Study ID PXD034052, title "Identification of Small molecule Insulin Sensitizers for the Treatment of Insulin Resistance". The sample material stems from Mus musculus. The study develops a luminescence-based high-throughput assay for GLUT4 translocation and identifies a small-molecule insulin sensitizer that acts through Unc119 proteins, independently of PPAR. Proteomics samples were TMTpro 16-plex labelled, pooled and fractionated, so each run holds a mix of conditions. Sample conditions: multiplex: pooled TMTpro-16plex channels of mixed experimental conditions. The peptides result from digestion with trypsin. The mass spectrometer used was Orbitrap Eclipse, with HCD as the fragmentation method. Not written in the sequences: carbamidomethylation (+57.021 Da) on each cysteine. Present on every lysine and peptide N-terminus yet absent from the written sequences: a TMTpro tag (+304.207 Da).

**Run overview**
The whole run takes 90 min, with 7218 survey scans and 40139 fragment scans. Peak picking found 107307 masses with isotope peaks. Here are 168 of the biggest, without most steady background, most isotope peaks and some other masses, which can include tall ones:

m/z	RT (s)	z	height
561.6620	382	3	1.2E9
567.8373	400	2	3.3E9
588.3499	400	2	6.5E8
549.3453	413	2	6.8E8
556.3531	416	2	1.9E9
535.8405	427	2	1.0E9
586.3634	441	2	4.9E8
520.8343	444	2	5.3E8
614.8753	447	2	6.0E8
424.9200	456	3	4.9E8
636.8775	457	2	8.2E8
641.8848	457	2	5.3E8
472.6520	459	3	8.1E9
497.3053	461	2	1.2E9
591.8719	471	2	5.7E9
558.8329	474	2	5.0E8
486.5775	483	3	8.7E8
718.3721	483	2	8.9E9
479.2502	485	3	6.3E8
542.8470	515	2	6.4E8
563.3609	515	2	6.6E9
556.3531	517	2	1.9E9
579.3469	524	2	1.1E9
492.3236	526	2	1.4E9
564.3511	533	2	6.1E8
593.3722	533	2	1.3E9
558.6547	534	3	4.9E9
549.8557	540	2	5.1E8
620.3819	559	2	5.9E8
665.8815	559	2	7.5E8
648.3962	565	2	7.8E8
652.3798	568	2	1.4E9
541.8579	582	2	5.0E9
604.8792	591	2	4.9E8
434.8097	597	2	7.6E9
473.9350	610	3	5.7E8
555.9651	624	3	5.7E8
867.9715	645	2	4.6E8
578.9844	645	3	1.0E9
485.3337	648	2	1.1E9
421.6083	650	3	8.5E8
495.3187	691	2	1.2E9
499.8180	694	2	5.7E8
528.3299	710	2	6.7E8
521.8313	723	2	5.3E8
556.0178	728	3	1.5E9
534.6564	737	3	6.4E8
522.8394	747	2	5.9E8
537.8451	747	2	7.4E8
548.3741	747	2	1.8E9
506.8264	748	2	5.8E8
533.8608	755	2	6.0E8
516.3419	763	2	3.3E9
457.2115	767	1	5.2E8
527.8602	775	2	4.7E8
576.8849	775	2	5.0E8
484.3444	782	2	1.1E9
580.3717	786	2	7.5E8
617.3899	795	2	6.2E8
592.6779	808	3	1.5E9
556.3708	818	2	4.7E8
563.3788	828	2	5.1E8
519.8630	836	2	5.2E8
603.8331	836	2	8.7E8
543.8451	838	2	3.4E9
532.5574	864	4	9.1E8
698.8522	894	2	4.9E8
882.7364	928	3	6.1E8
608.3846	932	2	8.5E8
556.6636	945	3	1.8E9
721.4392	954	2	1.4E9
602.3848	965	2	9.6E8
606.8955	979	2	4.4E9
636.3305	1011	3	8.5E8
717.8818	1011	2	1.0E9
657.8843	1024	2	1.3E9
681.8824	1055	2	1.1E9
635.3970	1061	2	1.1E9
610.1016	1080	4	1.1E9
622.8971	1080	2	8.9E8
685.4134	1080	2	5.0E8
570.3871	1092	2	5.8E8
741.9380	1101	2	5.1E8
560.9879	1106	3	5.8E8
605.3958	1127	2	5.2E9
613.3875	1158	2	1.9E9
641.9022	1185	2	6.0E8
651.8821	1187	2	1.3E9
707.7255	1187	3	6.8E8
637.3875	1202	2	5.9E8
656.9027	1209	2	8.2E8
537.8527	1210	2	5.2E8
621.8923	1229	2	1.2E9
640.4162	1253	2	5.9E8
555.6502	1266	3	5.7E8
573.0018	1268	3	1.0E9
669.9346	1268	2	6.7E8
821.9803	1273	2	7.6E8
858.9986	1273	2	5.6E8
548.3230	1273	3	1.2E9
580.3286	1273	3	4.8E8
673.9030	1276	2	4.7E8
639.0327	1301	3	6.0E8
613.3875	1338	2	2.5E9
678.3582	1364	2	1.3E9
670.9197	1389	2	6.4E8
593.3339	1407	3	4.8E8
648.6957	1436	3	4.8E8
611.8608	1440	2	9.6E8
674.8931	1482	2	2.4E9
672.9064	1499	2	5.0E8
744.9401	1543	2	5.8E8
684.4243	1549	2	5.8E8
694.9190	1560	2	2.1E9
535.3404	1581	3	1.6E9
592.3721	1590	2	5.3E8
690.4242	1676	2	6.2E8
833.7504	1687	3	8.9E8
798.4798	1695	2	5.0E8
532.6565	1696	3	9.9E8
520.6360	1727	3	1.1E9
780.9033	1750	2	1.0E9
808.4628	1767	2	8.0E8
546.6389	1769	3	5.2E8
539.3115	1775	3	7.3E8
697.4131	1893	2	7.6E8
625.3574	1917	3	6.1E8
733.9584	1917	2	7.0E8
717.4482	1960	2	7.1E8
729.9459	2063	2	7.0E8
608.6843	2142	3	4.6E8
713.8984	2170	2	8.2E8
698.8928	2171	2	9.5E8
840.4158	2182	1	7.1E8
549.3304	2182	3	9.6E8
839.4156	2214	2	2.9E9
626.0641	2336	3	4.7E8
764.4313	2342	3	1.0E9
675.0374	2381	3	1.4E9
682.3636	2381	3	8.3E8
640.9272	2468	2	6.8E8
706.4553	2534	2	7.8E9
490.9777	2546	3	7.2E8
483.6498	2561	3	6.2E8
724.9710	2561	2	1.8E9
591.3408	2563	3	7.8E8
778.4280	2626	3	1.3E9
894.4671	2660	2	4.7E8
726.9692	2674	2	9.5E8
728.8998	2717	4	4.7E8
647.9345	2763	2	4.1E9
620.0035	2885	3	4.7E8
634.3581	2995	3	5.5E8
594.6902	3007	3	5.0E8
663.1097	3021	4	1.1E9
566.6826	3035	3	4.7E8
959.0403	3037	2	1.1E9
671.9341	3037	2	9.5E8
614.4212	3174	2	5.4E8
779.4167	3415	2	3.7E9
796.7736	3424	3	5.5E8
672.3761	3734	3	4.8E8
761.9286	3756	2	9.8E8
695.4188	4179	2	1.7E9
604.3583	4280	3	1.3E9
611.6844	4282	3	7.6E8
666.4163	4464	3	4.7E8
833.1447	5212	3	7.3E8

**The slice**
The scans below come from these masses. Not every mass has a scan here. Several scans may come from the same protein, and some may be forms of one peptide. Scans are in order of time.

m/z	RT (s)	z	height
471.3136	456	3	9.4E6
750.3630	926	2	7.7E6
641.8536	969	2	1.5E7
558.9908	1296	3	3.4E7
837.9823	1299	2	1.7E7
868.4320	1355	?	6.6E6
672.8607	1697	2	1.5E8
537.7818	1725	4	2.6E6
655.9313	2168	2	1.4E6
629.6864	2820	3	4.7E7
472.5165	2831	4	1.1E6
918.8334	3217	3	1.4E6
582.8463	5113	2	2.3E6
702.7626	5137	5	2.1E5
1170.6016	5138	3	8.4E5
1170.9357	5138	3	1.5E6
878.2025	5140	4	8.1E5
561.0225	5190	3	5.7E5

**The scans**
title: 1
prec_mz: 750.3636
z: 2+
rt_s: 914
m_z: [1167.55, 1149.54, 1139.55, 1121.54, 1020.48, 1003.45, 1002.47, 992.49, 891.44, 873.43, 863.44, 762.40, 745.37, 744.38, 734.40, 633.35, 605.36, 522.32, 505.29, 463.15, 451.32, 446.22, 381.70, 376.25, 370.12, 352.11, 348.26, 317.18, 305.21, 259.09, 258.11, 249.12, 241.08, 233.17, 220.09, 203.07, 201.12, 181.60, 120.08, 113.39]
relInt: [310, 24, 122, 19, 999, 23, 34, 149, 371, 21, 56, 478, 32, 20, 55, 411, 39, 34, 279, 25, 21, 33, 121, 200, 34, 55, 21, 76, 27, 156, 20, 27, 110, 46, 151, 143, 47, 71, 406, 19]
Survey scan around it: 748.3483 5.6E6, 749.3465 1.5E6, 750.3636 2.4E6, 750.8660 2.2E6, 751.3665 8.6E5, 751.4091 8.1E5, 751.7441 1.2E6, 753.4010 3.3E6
Call: AEQEEEFISN (almost certain, 99%)
From: Coiled-coil domain-containing protein 6 (Ccdc6, D3YZP9)
Matched peaks:
- 120.08: immonium F
- 201.12: internal IS
- 203.07: y(2)-NH3
- 220.09: y(2)
- 241.08: internal EE-H2O
- 258.11: internal EQ
- 259.09: internal EE
- 305.21: cleaved tag
- 348.26: a(1)
- 376.25: b(1)
- 505.29: b(2)
- 605.36: a(3)
- 633.35: b(3)
- 734.40: a(4)
- 744.38: b(4)-H2O
- 745.37: b(4)-NH3
- 762.40: b(4)
- 863.44: a(5)
- 873.43: b(5)-H2O
- 891.44: b(5)
- 992.49: a(6)
- 1002.47: b(6)-H2O
- 1003.45: b(6)-NH3
- 1020.48: b(6)
- 1139.55: a(7)
- 1149.54: b(7)-H2O
- 1167.55: b(7)

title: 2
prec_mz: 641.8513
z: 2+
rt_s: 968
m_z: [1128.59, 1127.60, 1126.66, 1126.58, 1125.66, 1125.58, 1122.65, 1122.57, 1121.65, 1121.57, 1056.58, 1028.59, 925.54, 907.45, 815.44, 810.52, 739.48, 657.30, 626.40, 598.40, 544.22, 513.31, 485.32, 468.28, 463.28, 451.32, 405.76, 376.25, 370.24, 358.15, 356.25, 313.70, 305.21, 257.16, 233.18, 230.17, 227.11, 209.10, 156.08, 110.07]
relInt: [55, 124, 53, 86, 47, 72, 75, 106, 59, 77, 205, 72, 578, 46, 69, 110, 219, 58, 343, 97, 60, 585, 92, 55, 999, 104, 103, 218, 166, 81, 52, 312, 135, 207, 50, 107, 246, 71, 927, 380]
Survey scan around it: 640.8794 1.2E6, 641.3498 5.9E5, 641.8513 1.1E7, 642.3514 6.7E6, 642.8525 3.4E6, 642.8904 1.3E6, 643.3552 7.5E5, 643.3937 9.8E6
Call: AHLLADMAH (almost certain, 99%)
From: Serine hydroxymethyltransferase, mitochondrial (Shmt2, Q9CZN7)
Matched peaks:
- 110.07: immonium H
- 156.08: y(1)
- 209.10: y(2)-H2O
- 227.11: y(2)
- 305.21: cleaved tag
- 358.15: y(3)
- 370.24: b(4)²⁺
- 376.25: b(1)
- 405.76: b(5)²⁺
- 463.28: b(6)²⁺
- 485.32: a(2)
- 513.31: b(2)
- 544.22: y(5)
- 598.40: a(3)
- 626.40: b(3)
- 657.30: y(6)
- 739.48: b(4)
- 810.52: b(5)
- 907.45: y(8)
- 925.54: b(6)
- 1028.59: a(7)
- 1056.58: b(7)

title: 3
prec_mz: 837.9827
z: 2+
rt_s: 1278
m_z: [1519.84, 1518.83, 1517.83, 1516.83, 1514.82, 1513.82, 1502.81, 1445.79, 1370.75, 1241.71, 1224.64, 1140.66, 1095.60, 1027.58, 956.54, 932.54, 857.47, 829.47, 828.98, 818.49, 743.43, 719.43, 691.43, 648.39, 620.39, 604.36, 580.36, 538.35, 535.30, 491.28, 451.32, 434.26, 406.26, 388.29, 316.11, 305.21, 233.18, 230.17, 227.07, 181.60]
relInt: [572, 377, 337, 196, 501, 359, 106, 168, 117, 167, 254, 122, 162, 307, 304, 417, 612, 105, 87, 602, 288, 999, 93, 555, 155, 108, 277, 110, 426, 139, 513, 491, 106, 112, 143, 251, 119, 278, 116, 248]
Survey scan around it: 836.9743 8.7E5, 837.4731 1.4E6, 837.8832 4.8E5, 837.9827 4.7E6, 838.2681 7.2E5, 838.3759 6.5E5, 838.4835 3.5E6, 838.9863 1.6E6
Call: ETLAVNYEK (almost certain, 99%)
From: Coiled-coil domain-containing protein 6 (Ccdc6, D3YZP9)
Matched peaks:
- 305.21: cleaved tag
- 406.26: a(1)
- 434.26: b(1)
- 451.32: y(1)
- 535.30: b(2)
- 580.36: y(2)
- 620.39: a(3)
- 648.39: b(3)
- 691.43: a(4)
- 719.43: b(4)
- 743.43: y(3)
- 818.49: b(5)
- 828.98: prec-H2O²⁺
- 829.47: prec-NH3²⁺
- 857.47: y(4)
- 932.54: b(6)
- 956.54: y(5)
- 1027.58: y(6)
- 1095.60: b(7)
- 1140.66: y(7)
- 1224.64: b(8)
- 1241.71: y(8)

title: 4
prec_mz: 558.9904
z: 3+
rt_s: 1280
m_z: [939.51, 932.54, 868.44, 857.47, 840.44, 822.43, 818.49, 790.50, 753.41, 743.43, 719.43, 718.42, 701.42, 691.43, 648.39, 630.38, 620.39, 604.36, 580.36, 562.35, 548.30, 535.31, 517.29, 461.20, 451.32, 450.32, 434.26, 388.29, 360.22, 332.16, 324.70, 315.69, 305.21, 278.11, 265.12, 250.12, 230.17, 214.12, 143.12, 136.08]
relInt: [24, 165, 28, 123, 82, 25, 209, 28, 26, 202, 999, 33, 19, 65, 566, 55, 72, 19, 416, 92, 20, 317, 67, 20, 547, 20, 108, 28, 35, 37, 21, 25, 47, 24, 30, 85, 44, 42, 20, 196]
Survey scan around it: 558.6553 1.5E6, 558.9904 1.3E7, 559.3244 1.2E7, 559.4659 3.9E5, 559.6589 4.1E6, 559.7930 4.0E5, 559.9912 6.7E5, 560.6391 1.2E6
Same neutral mass as scan 3, at another charge and at about the same time. The peaks in common include that scan's b(3), b(4), b(5), b(6), y(1), y(2), y(3) and y(4).
Call: ETLAVNYEK (almost certain, 99%)
From: Coiled-coil domain-containing protein 6 (Ccdc6, D3YZP9)
Matched peaks:
- 136.08: immonium Y
- 214.12: internal VN
- 250.12: internal NY-CO
- 278.11: internal NY
- 305.21: cleaved tag
- 434.26: b(1)
- 451.32: y(1)
- 517.29: b(2)-H2O
- 535.31: b(2)
- 562.35: y(2)-H2O
- 580.36: y(2)
- 620.39: a(3)
- 630.38: b(3)-H2O
- 648.39: b(3)
- 691.43: a(4)
- 701.42: b(4)-H2O
- 719.43: b(4)
- 743.43: y(3)
- 790.50: a(5)
- 818.49: b(5)
- 840.44: y(4)-NH3
- 857.47: y(4)
- 932.54: b(6)
- 939.51: y(5)-NH3

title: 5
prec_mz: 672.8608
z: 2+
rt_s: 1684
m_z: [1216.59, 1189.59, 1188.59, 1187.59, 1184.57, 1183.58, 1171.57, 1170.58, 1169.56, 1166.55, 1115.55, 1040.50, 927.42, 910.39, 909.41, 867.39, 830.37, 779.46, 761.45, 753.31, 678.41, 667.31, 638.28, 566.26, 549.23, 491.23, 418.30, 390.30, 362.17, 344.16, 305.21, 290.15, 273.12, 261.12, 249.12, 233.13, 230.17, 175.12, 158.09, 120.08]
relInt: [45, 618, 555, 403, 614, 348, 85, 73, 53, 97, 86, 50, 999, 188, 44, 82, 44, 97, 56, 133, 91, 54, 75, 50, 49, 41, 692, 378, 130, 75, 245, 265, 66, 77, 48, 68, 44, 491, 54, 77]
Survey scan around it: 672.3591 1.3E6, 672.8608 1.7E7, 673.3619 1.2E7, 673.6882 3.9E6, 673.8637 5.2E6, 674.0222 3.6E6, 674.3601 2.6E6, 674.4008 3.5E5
Call: IPYTFEDR (almost certain, 99%)
From: Serine hydroxymethyltransferase, mitochondrial (Shmt2, Q9CZN7)
Matched peaks:
- 120.08: immonium F
- 158.09: y(1)-NH3
- 175.12: y(1)
- 233.13: internal PY-CO
- 249.12: internal TF
- 261.12: internal PY
- 273.12: y(2)-NH3
- 290.15: y(2)
- 305.21: cleaved tag
- 344.16: internal PYT-H2O
- 362.17: internal PYT
- 390.30: a(1)
- 418.30: b(1)
- 549.23: y(4)-NH3
- 566.26: y(4)
- 638.28: internal PYTFE
- 667.31: y(5)
- 678.41: b(3)
- 753.31: internal PYTFED
- 761.45: b(4)-H2O
- 779.46: b(4)
- 830.37: y(6)
- 909.41: y(7)-H2O
- 910.39: y(7)-NH3
- 927.42: y(7)

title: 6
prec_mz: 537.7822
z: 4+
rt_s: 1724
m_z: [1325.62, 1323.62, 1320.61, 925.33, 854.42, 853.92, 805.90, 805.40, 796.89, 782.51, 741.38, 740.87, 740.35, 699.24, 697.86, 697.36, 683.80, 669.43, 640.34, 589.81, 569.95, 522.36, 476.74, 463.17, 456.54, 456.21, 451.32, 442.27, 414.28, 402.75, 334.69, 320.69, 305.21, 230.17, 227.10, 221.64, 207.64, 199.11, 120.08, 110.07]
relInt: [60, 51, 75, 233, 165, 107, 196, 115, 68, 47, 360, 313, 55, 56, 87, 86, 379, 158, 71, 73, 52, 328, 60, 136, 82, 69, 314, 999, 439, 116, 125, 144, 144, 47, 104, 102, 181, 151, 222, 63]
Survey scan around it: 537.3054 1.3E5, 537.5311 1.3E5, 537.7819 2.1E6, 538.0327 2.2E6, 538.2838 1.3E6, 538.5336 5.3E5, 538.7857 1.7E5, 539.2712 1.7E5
Call: HPESNTAGMDIFAK and a sodium ion in place of a proton (+21.982 Da), position not fixed by the fragments (highly likely, 90%)
From: Chloride intracellular channel protein 4 (Clic4, Q9QYB1)
Matched peaks:
- 110.07: immonium H
- 120.08: immonium F
- 199.11: internal PE-CO
- 221.64: b(1)²⁺
- 227.10: internal PE
- 305.21: cleaved tag
- 334.69: b(3)²⁺
- 414.28: a(1)
- 442.27: b(1)
- 451.32: y(1)
- 476.74: b(6)-H2O²⁺
- 522.36: y(2)
- 589.81: y(8)²⁺
- 640.34: y(9)²⁺
- 669.43: y(3)
- 683.80: b(10)²⁺
- 697.36: y(10)²⁺
- 697.86: y(10)²⁺+i
- 740.35: b(11)²⁺
- 740.87: y(11)²⁺
- 741.38: y(11)²⁺+i
- 782.51: y(4)
- 796.89: y(12)-NH3²⁺
- 805.40: y(12)²⁺
- 805.90: y(12)²⁺+i
- 853.92: y(13)²⁺
- 854.42: y(13)²⁺+i

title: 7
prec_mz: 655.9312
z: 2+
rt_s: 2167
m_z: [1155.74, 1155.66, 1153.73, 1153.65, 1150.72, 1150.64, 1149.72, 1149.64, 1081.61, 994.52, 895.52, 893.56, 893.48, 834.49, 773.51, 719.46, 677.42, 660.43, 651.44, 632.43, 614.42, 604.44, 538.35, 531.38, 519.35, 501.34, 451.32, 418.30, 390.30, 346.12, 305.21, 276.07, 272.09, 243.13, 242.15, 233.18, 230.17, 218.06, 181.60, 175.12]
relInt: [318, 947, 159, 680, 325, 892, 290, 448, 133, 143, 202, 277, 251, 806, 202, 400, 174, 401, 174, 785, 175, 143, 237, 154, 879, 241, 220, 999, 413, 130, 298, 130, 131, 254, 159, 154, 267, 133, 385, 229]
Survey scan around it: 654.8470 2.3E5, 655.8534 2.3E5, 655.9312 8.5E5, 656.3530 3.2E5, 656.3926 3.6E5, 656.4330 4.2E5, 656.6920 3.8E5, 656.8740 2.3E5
Call: no peptide assigned

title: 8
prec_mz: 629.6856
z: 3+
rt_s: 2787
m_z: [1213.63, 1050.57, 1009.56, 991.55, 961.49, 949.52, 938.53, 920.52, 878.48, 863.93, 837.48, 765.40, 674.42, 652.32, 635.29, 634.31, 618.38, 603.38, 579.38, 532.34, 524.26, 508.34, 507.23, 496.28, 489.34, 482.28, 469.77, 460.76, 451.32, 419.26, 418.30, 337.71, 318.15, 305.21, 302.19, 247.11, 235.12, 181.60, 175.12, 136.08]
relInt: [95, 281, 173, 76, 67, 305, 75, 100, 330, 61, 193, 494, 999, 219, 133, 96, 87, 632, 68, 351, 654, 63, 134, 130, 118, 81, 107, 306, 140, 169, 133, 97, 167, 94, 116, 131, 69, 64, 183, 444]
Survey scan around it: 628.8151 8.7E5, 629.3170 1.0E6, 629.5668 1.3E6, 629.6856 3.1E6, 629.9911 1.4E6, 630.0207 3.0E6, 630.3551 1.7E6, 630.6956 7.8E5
Call: NLAAYTALLQPHDR (almost certain, 99%)
From: Serine hydroxymethyltransferase, mitochondrial (Shmt2, Q9CZN7)
Matched peaks:
- 136.08: immonium Y
- 175.12: y(1)
- 235.12: internal PH
- 305.21: cleaved tag
- 318.15: y(5)-NH3²⁺
- 419.26: b(1)
- 507.23: y(4)-NH3
- 524.26: y(4)
- 532.34: b(2)
- 603.38: b(3)
- 634.31: y(5)-H2O
- 635.29: y(5)-NH3
- 652.32: y(5)
- 674.42: b(4)
- 765.40: y(6)
- 837.48: b(5)
- 878.48: y(7)
- 920.52: b(6)-H2O
- 938.53: b(6)
- 949.52: y(8)
- 991.55: b(7)-H2O
- 1009.56: b(7)
- 1050.57: y(9)
- 1213.63: y(10)

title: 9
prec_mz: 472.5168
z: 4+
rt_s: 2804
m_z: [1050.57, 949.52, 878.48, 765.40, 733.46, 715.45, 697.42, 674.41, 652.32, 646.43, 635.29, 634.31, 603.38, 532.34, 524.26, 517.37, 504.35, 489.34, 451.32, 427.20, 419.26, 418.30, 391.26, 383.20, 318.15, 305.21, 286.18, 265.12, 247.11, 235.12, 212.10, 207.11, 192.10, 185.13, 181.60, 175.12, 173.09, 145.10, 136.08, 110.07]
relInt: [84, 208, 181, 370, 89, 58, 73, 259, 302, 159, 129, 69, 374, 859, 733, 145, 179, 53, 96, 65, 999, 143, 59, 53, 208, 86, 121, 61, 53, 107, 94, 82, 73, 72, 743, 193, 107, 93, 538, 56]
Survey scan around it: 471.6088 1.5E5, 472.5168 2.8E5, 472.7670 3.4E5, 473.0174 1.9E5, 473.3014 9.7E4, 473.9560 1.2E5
Same neutral mass as scan 8, in a different charge state and at about the same time. The peaks in common include scan 8's b(4), y(1), y(4), y(5), y(6), y(7), y(8) and y(9).
Call: NLAAYTALLQPHDR (almost certain, 99%)
From: Serine hydroxymethyltransferase, mitochondrial (Shmt2, Q9CZN7)
Matched peaks:
- 110.07: immonium H
- 136.08: immonium Y
- 145.10: internal TA-CO
- 173.09: internal TA
- 175.12: y(1)
- 185.13: internal LA
- 235.12: internal PH
- 247.11: internal YT-H2O
- 265.12: internal YT
- 286.18: internal TAL
- 305.21: cleaved tag
- 318.15: y(5)-NH3²⁺
- 383.20: y(6)²⁺
- 391.26: a(1)
- 419.26: b(1)
- 427.20: y(3)
- 504.35: a(2)
- 524.26: y(4)
- 532.34: b(2)
- 603.38: b(3)
- 634.31: y(5)-H2O
- 635.29: y(5)-NH3
- 652.32: y(5)
- 674.41: b(4)
- 765.40: y(6)
- 878.48: y(7)
- 949.52: y(8)
- 1050.57: y(9)

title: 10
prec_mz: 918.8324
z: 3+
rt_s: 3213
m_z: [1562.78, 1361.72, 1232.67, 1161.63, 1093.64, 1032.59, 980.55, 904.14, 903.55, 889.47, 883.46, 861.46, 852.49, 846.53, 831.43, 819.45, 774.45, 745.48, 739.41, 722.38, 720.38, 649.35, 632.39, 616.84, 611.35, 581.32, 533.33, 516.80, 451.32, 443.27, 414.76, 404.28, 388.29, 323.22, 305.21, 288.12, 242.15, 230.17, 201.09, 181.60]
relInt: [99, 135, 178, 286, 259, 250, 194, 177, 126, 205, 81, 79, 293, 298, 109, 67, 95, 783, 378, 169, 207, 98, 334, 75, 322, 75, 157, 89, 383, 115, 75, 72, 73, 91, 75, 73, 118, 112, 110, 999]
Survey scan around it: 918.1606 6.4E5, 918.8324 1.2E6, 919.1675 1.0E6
Call: VEVITGEEAESNVLQIQCK (almost certain, 99%)
From: Ran-binding protein 3 (Ranbp3, Q9CT10)
Matched peaks:
- 201.09: internal EA
- 242.15: internal LQ
- 288.12: internal TGE
- 305.21: cleaved tag
- 404.28: b(1)
- 451.32: y(1)
- 533.33: b(2)
- 611.35: y(2)
- 632.39: b(3)
- 722.38: y(3)-NH3
- 739.41: y(3)
- 745.48: b(4)
- 846.53: b(5)
- 852.49: y(4)
- 903.55: b(6)
- 980.55: y(5)
- 1032.59: b(7)
- 1093.64: y(6)
- 1161.63: b(8)
- 1232.67: b(9)
- 1361.72: b(10)
- 1562.78: b(12)

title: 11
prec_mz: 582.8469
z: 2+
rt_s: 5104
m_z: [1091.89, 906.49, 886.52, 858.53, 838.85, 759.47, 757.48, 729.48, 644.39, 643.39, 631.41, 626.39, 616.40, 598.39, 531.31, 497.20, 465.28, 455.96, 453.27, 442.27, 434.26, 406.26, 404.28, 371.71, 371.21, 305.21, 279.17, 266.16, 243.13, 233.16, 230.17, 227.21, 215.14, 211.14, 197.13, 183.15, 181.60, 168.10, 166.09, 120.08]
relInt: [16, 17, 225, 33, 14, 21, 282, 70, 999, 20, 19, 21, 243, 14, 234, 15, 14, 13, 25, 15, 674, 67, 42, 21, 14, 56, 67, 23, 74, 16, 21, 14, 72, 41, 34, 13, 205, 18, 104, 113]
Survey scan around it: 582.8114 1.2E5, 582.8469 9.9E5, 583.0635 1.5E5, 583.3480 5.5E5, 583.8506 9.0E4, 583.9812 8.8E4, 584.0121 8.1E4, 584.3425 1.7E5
Call: EPLIELF (almost certain, 99%)
From: Chloride intracellular channel protein 4 (Clic4, Q9QYB1)
Matched peaks:
- 120.08: immonium F
- 166.09: y(1)
- 183.15: internal PL-CO
- 211.14: internal PL
- 215.14: internal IE-CO
- 243.13: internal IE
- 279.17: y(2)
- 305.21: cleaved tag
- 406.26: a(1)
- 434.26: b(1)
- 453.27: internal PLIE
- 531.31: b(2)
- 616.40: a(3)
- 626.39: b(3)-H2O
- 644.39: b(3)
- 729.48: a(4)
- 757.48: b(4)
- 858.53: a(5)
- 886.52: b(5)

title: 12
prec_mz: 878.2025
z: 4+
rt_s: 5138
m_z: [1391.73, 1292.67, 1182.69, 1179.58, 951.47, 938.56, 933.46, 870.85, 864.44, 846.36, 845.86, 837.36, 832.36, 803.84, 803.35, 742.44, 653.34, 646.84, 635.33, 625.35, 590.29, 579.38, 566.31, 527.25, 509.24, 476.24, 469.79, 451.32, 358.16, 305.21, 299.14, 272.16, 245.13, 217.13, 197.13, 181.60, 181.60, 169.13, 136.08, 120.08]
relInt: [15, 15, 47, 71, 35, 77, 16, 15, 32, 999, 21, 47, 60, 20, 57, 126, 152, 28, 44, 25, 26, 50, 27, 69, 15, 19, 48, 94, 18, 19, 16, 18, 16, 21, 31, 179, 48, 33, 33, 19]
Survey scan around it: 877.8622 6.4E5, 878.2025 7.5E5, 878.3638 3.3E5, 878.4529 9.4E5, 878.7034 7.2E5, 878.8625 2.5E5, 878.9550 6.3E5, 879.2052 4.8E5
Call: SSSSPGGSLDLVSALEDYEEPFPVYQK (highly likely, 90%)
From: IQCJ-SCHIP1 readthrough transcript protein (Iqcj-Schip1, A0A088MLT8) (or a close relative)
Matched peaks:
- 120.08: immonium F
- 136.08: immonium Y
- 272.16: internal SAL
- 299.14: internal SPGG
- 305.21: cleaved tag
- 358.16: internal LED
- 451.32: y(1)
- 469.79: y(5)²⁺
- 527.25: internal PGGSLD
- 566.31: b(3)
- 579.38: y(2)
- 625.35: a(4)
- 635.33: b(4)-H2O
- 653.34: b(4)
- 742.44: y(3)
- 864.44: b(7)
- 933.46: b(8)-H2O
- 938.56: y(5)
- 951.47: b(8)
- 1179.58: b(10)
- 1182.69: y(7)
- 1292.67: b(11)
- 1391.73: b(12)

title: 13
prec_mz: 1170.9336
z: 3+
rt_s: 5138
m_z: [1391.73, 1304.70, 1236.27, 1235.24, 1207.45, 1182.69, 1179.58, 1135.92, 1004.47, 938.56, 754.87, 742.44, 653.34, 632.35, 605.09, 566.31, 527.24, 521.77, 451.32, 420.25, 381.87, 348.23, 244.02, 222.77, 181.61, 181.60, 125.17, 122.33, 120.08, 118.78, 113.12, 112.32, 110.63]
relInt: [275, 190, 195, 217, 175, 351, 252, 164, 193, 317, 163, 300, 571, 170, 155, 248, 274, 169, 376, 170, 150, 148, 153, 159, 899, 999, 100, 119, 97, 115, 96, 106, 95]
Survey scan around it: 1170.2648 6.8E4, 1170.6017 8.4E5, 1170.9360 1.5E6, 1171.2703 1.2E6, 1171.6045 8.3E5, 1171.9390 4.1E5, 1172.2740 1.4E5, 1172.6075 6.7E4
Call: SSSSPGGSLDLVSALEDYEEPFPVYQK isolated at M+1 (highly likely, 90%)
From: IQCJ-SCHIP1 readthrough transcript protein (Iqcj-Schip1, A0A088MLT8) (or a close relative)
Matched peaks:
- 120.08: immonium F
- 451.32: y(1)
- 527.24: internal PGGSLD
- 566.31: b(3)
- 653.34: b(4)
- 742.44: y(3)
- 938.56: y(5)
- 1179.58: b(10)
- 1182.69: y(7)
- 1391.73: b(12)

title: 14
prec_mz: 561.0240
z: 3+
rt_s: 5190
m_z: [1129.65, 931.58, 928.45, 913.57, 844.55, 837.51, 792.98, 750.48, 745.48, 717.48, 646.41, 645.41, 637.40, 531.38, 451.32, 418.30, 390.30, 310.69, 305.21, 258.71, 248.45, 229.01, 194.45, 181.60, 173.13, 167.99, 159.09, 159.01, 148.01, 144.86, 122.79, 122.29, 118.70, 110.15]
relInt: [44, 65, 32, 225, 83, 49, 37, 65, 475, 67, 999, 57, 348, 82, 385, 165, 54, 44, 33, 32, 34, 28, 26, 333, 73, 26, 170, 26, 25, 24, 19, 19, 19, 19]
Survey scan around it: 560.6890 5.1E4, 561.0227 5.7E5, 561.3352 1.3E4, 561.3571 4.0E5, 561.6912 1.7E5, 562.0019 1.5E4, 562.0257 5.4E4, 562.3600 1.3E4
Call: LIDVVSLWK (almost certain, 99%)
From: F-box only protein 6 (Fbxo6, Q9QZN4)
Matched peaks:
- 159.09: immonium W
- 305.21: cleaved tag
- 310.69: y(2)-NH3²⁺
- 390.30: a(1)
- 418.30: b(1)
- 451.32: y(1)
- 531.38: b(2)
- 637.40: y(2)
- 646.41: b(3)
- 717.48: a(4)
- 745.48: b(4)
- 750.48: y(3)
- 837.51: y(4)
- 844.55: b(5)
- 913.57: b(6)-H2O
- 931.58: b(6)

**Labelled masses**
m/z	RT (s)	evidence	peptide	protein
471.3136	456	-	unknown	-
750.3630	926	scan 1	AEQEEEFISN	Ccdc6
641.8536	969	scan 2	AHLLADMAH	Shmt2
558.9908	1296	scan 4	ETLAVNYEK	Ccdc6
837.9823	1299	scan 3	ETLAVNYEK	Ccdc6
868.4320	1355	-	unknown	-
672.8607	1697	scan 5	IPYTFEDR	Shmt2
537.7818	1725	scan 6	HPESNTAGMDIFAK plus a sodium ion in place of a proton (+21.982 Da), site not determined	Clic4
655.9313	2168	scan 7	unknown	-
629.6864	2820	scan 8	NLAAYTALLQPHDR	Shmt2
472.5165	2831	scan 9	NLAAYTALLQPHDR	Shmt2
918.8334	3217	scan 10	VEVITGEEAESNVLQIQCK	Ranbp3
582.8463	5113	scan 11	EPLIELF	Clic4
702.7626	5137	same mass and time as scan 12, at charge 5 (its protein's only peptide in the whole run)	SSSSPGGSLDLVSALEDYEEPFPVYQK	Iqcj-Schip1 (or a close relative) (rests on one peptide)
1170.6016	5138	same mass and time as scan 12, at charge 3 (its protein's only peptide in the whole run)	SSSSPGGSLDLVSALEDYEEPFPVYQK	Iqcj-Schip1 (or a close relative) (rests on one peptide)
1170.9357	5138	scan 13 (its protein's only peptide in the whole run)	SSSSPGGSLDLVSALEDYEEPFPVYQK isolated at M+1	Iqcj-Schip1 (or a close relative) (rests on one peptide)
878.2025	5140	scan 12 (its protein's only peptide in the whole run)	SSSSPGGSLDLVSALEDYEEPFPVYQK	Iqcj-Schip1 (or a close relative) (rests on one peptide)
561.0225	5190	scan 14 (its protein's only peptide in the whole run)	LIDVVSLWK	Fbxo6 (rests on one peptide)

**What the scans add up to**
- Scans 1, 3 and 4: 2 peptides of Coiled-coil domain-containing protein 6 (Ccdc6, D3YZP9). These scans cover residues 98-107 and 121-129 of its 469 residues.
- Scans 2, 5, 8 and 9: 3 peptides of Serine hydroxymethyltransferase, mitochondrial (Shmt2, Q9CZN7). These scans cover residues 147-160, 246-254 and 307-314 of its 504 residues.
- Scans 6 and 11: 2 peptides of Chloride intracellular channel protein 4 (Clic4, Q9QYB1). These scans cover residues 16-22 and 111-124 of its 253 residues.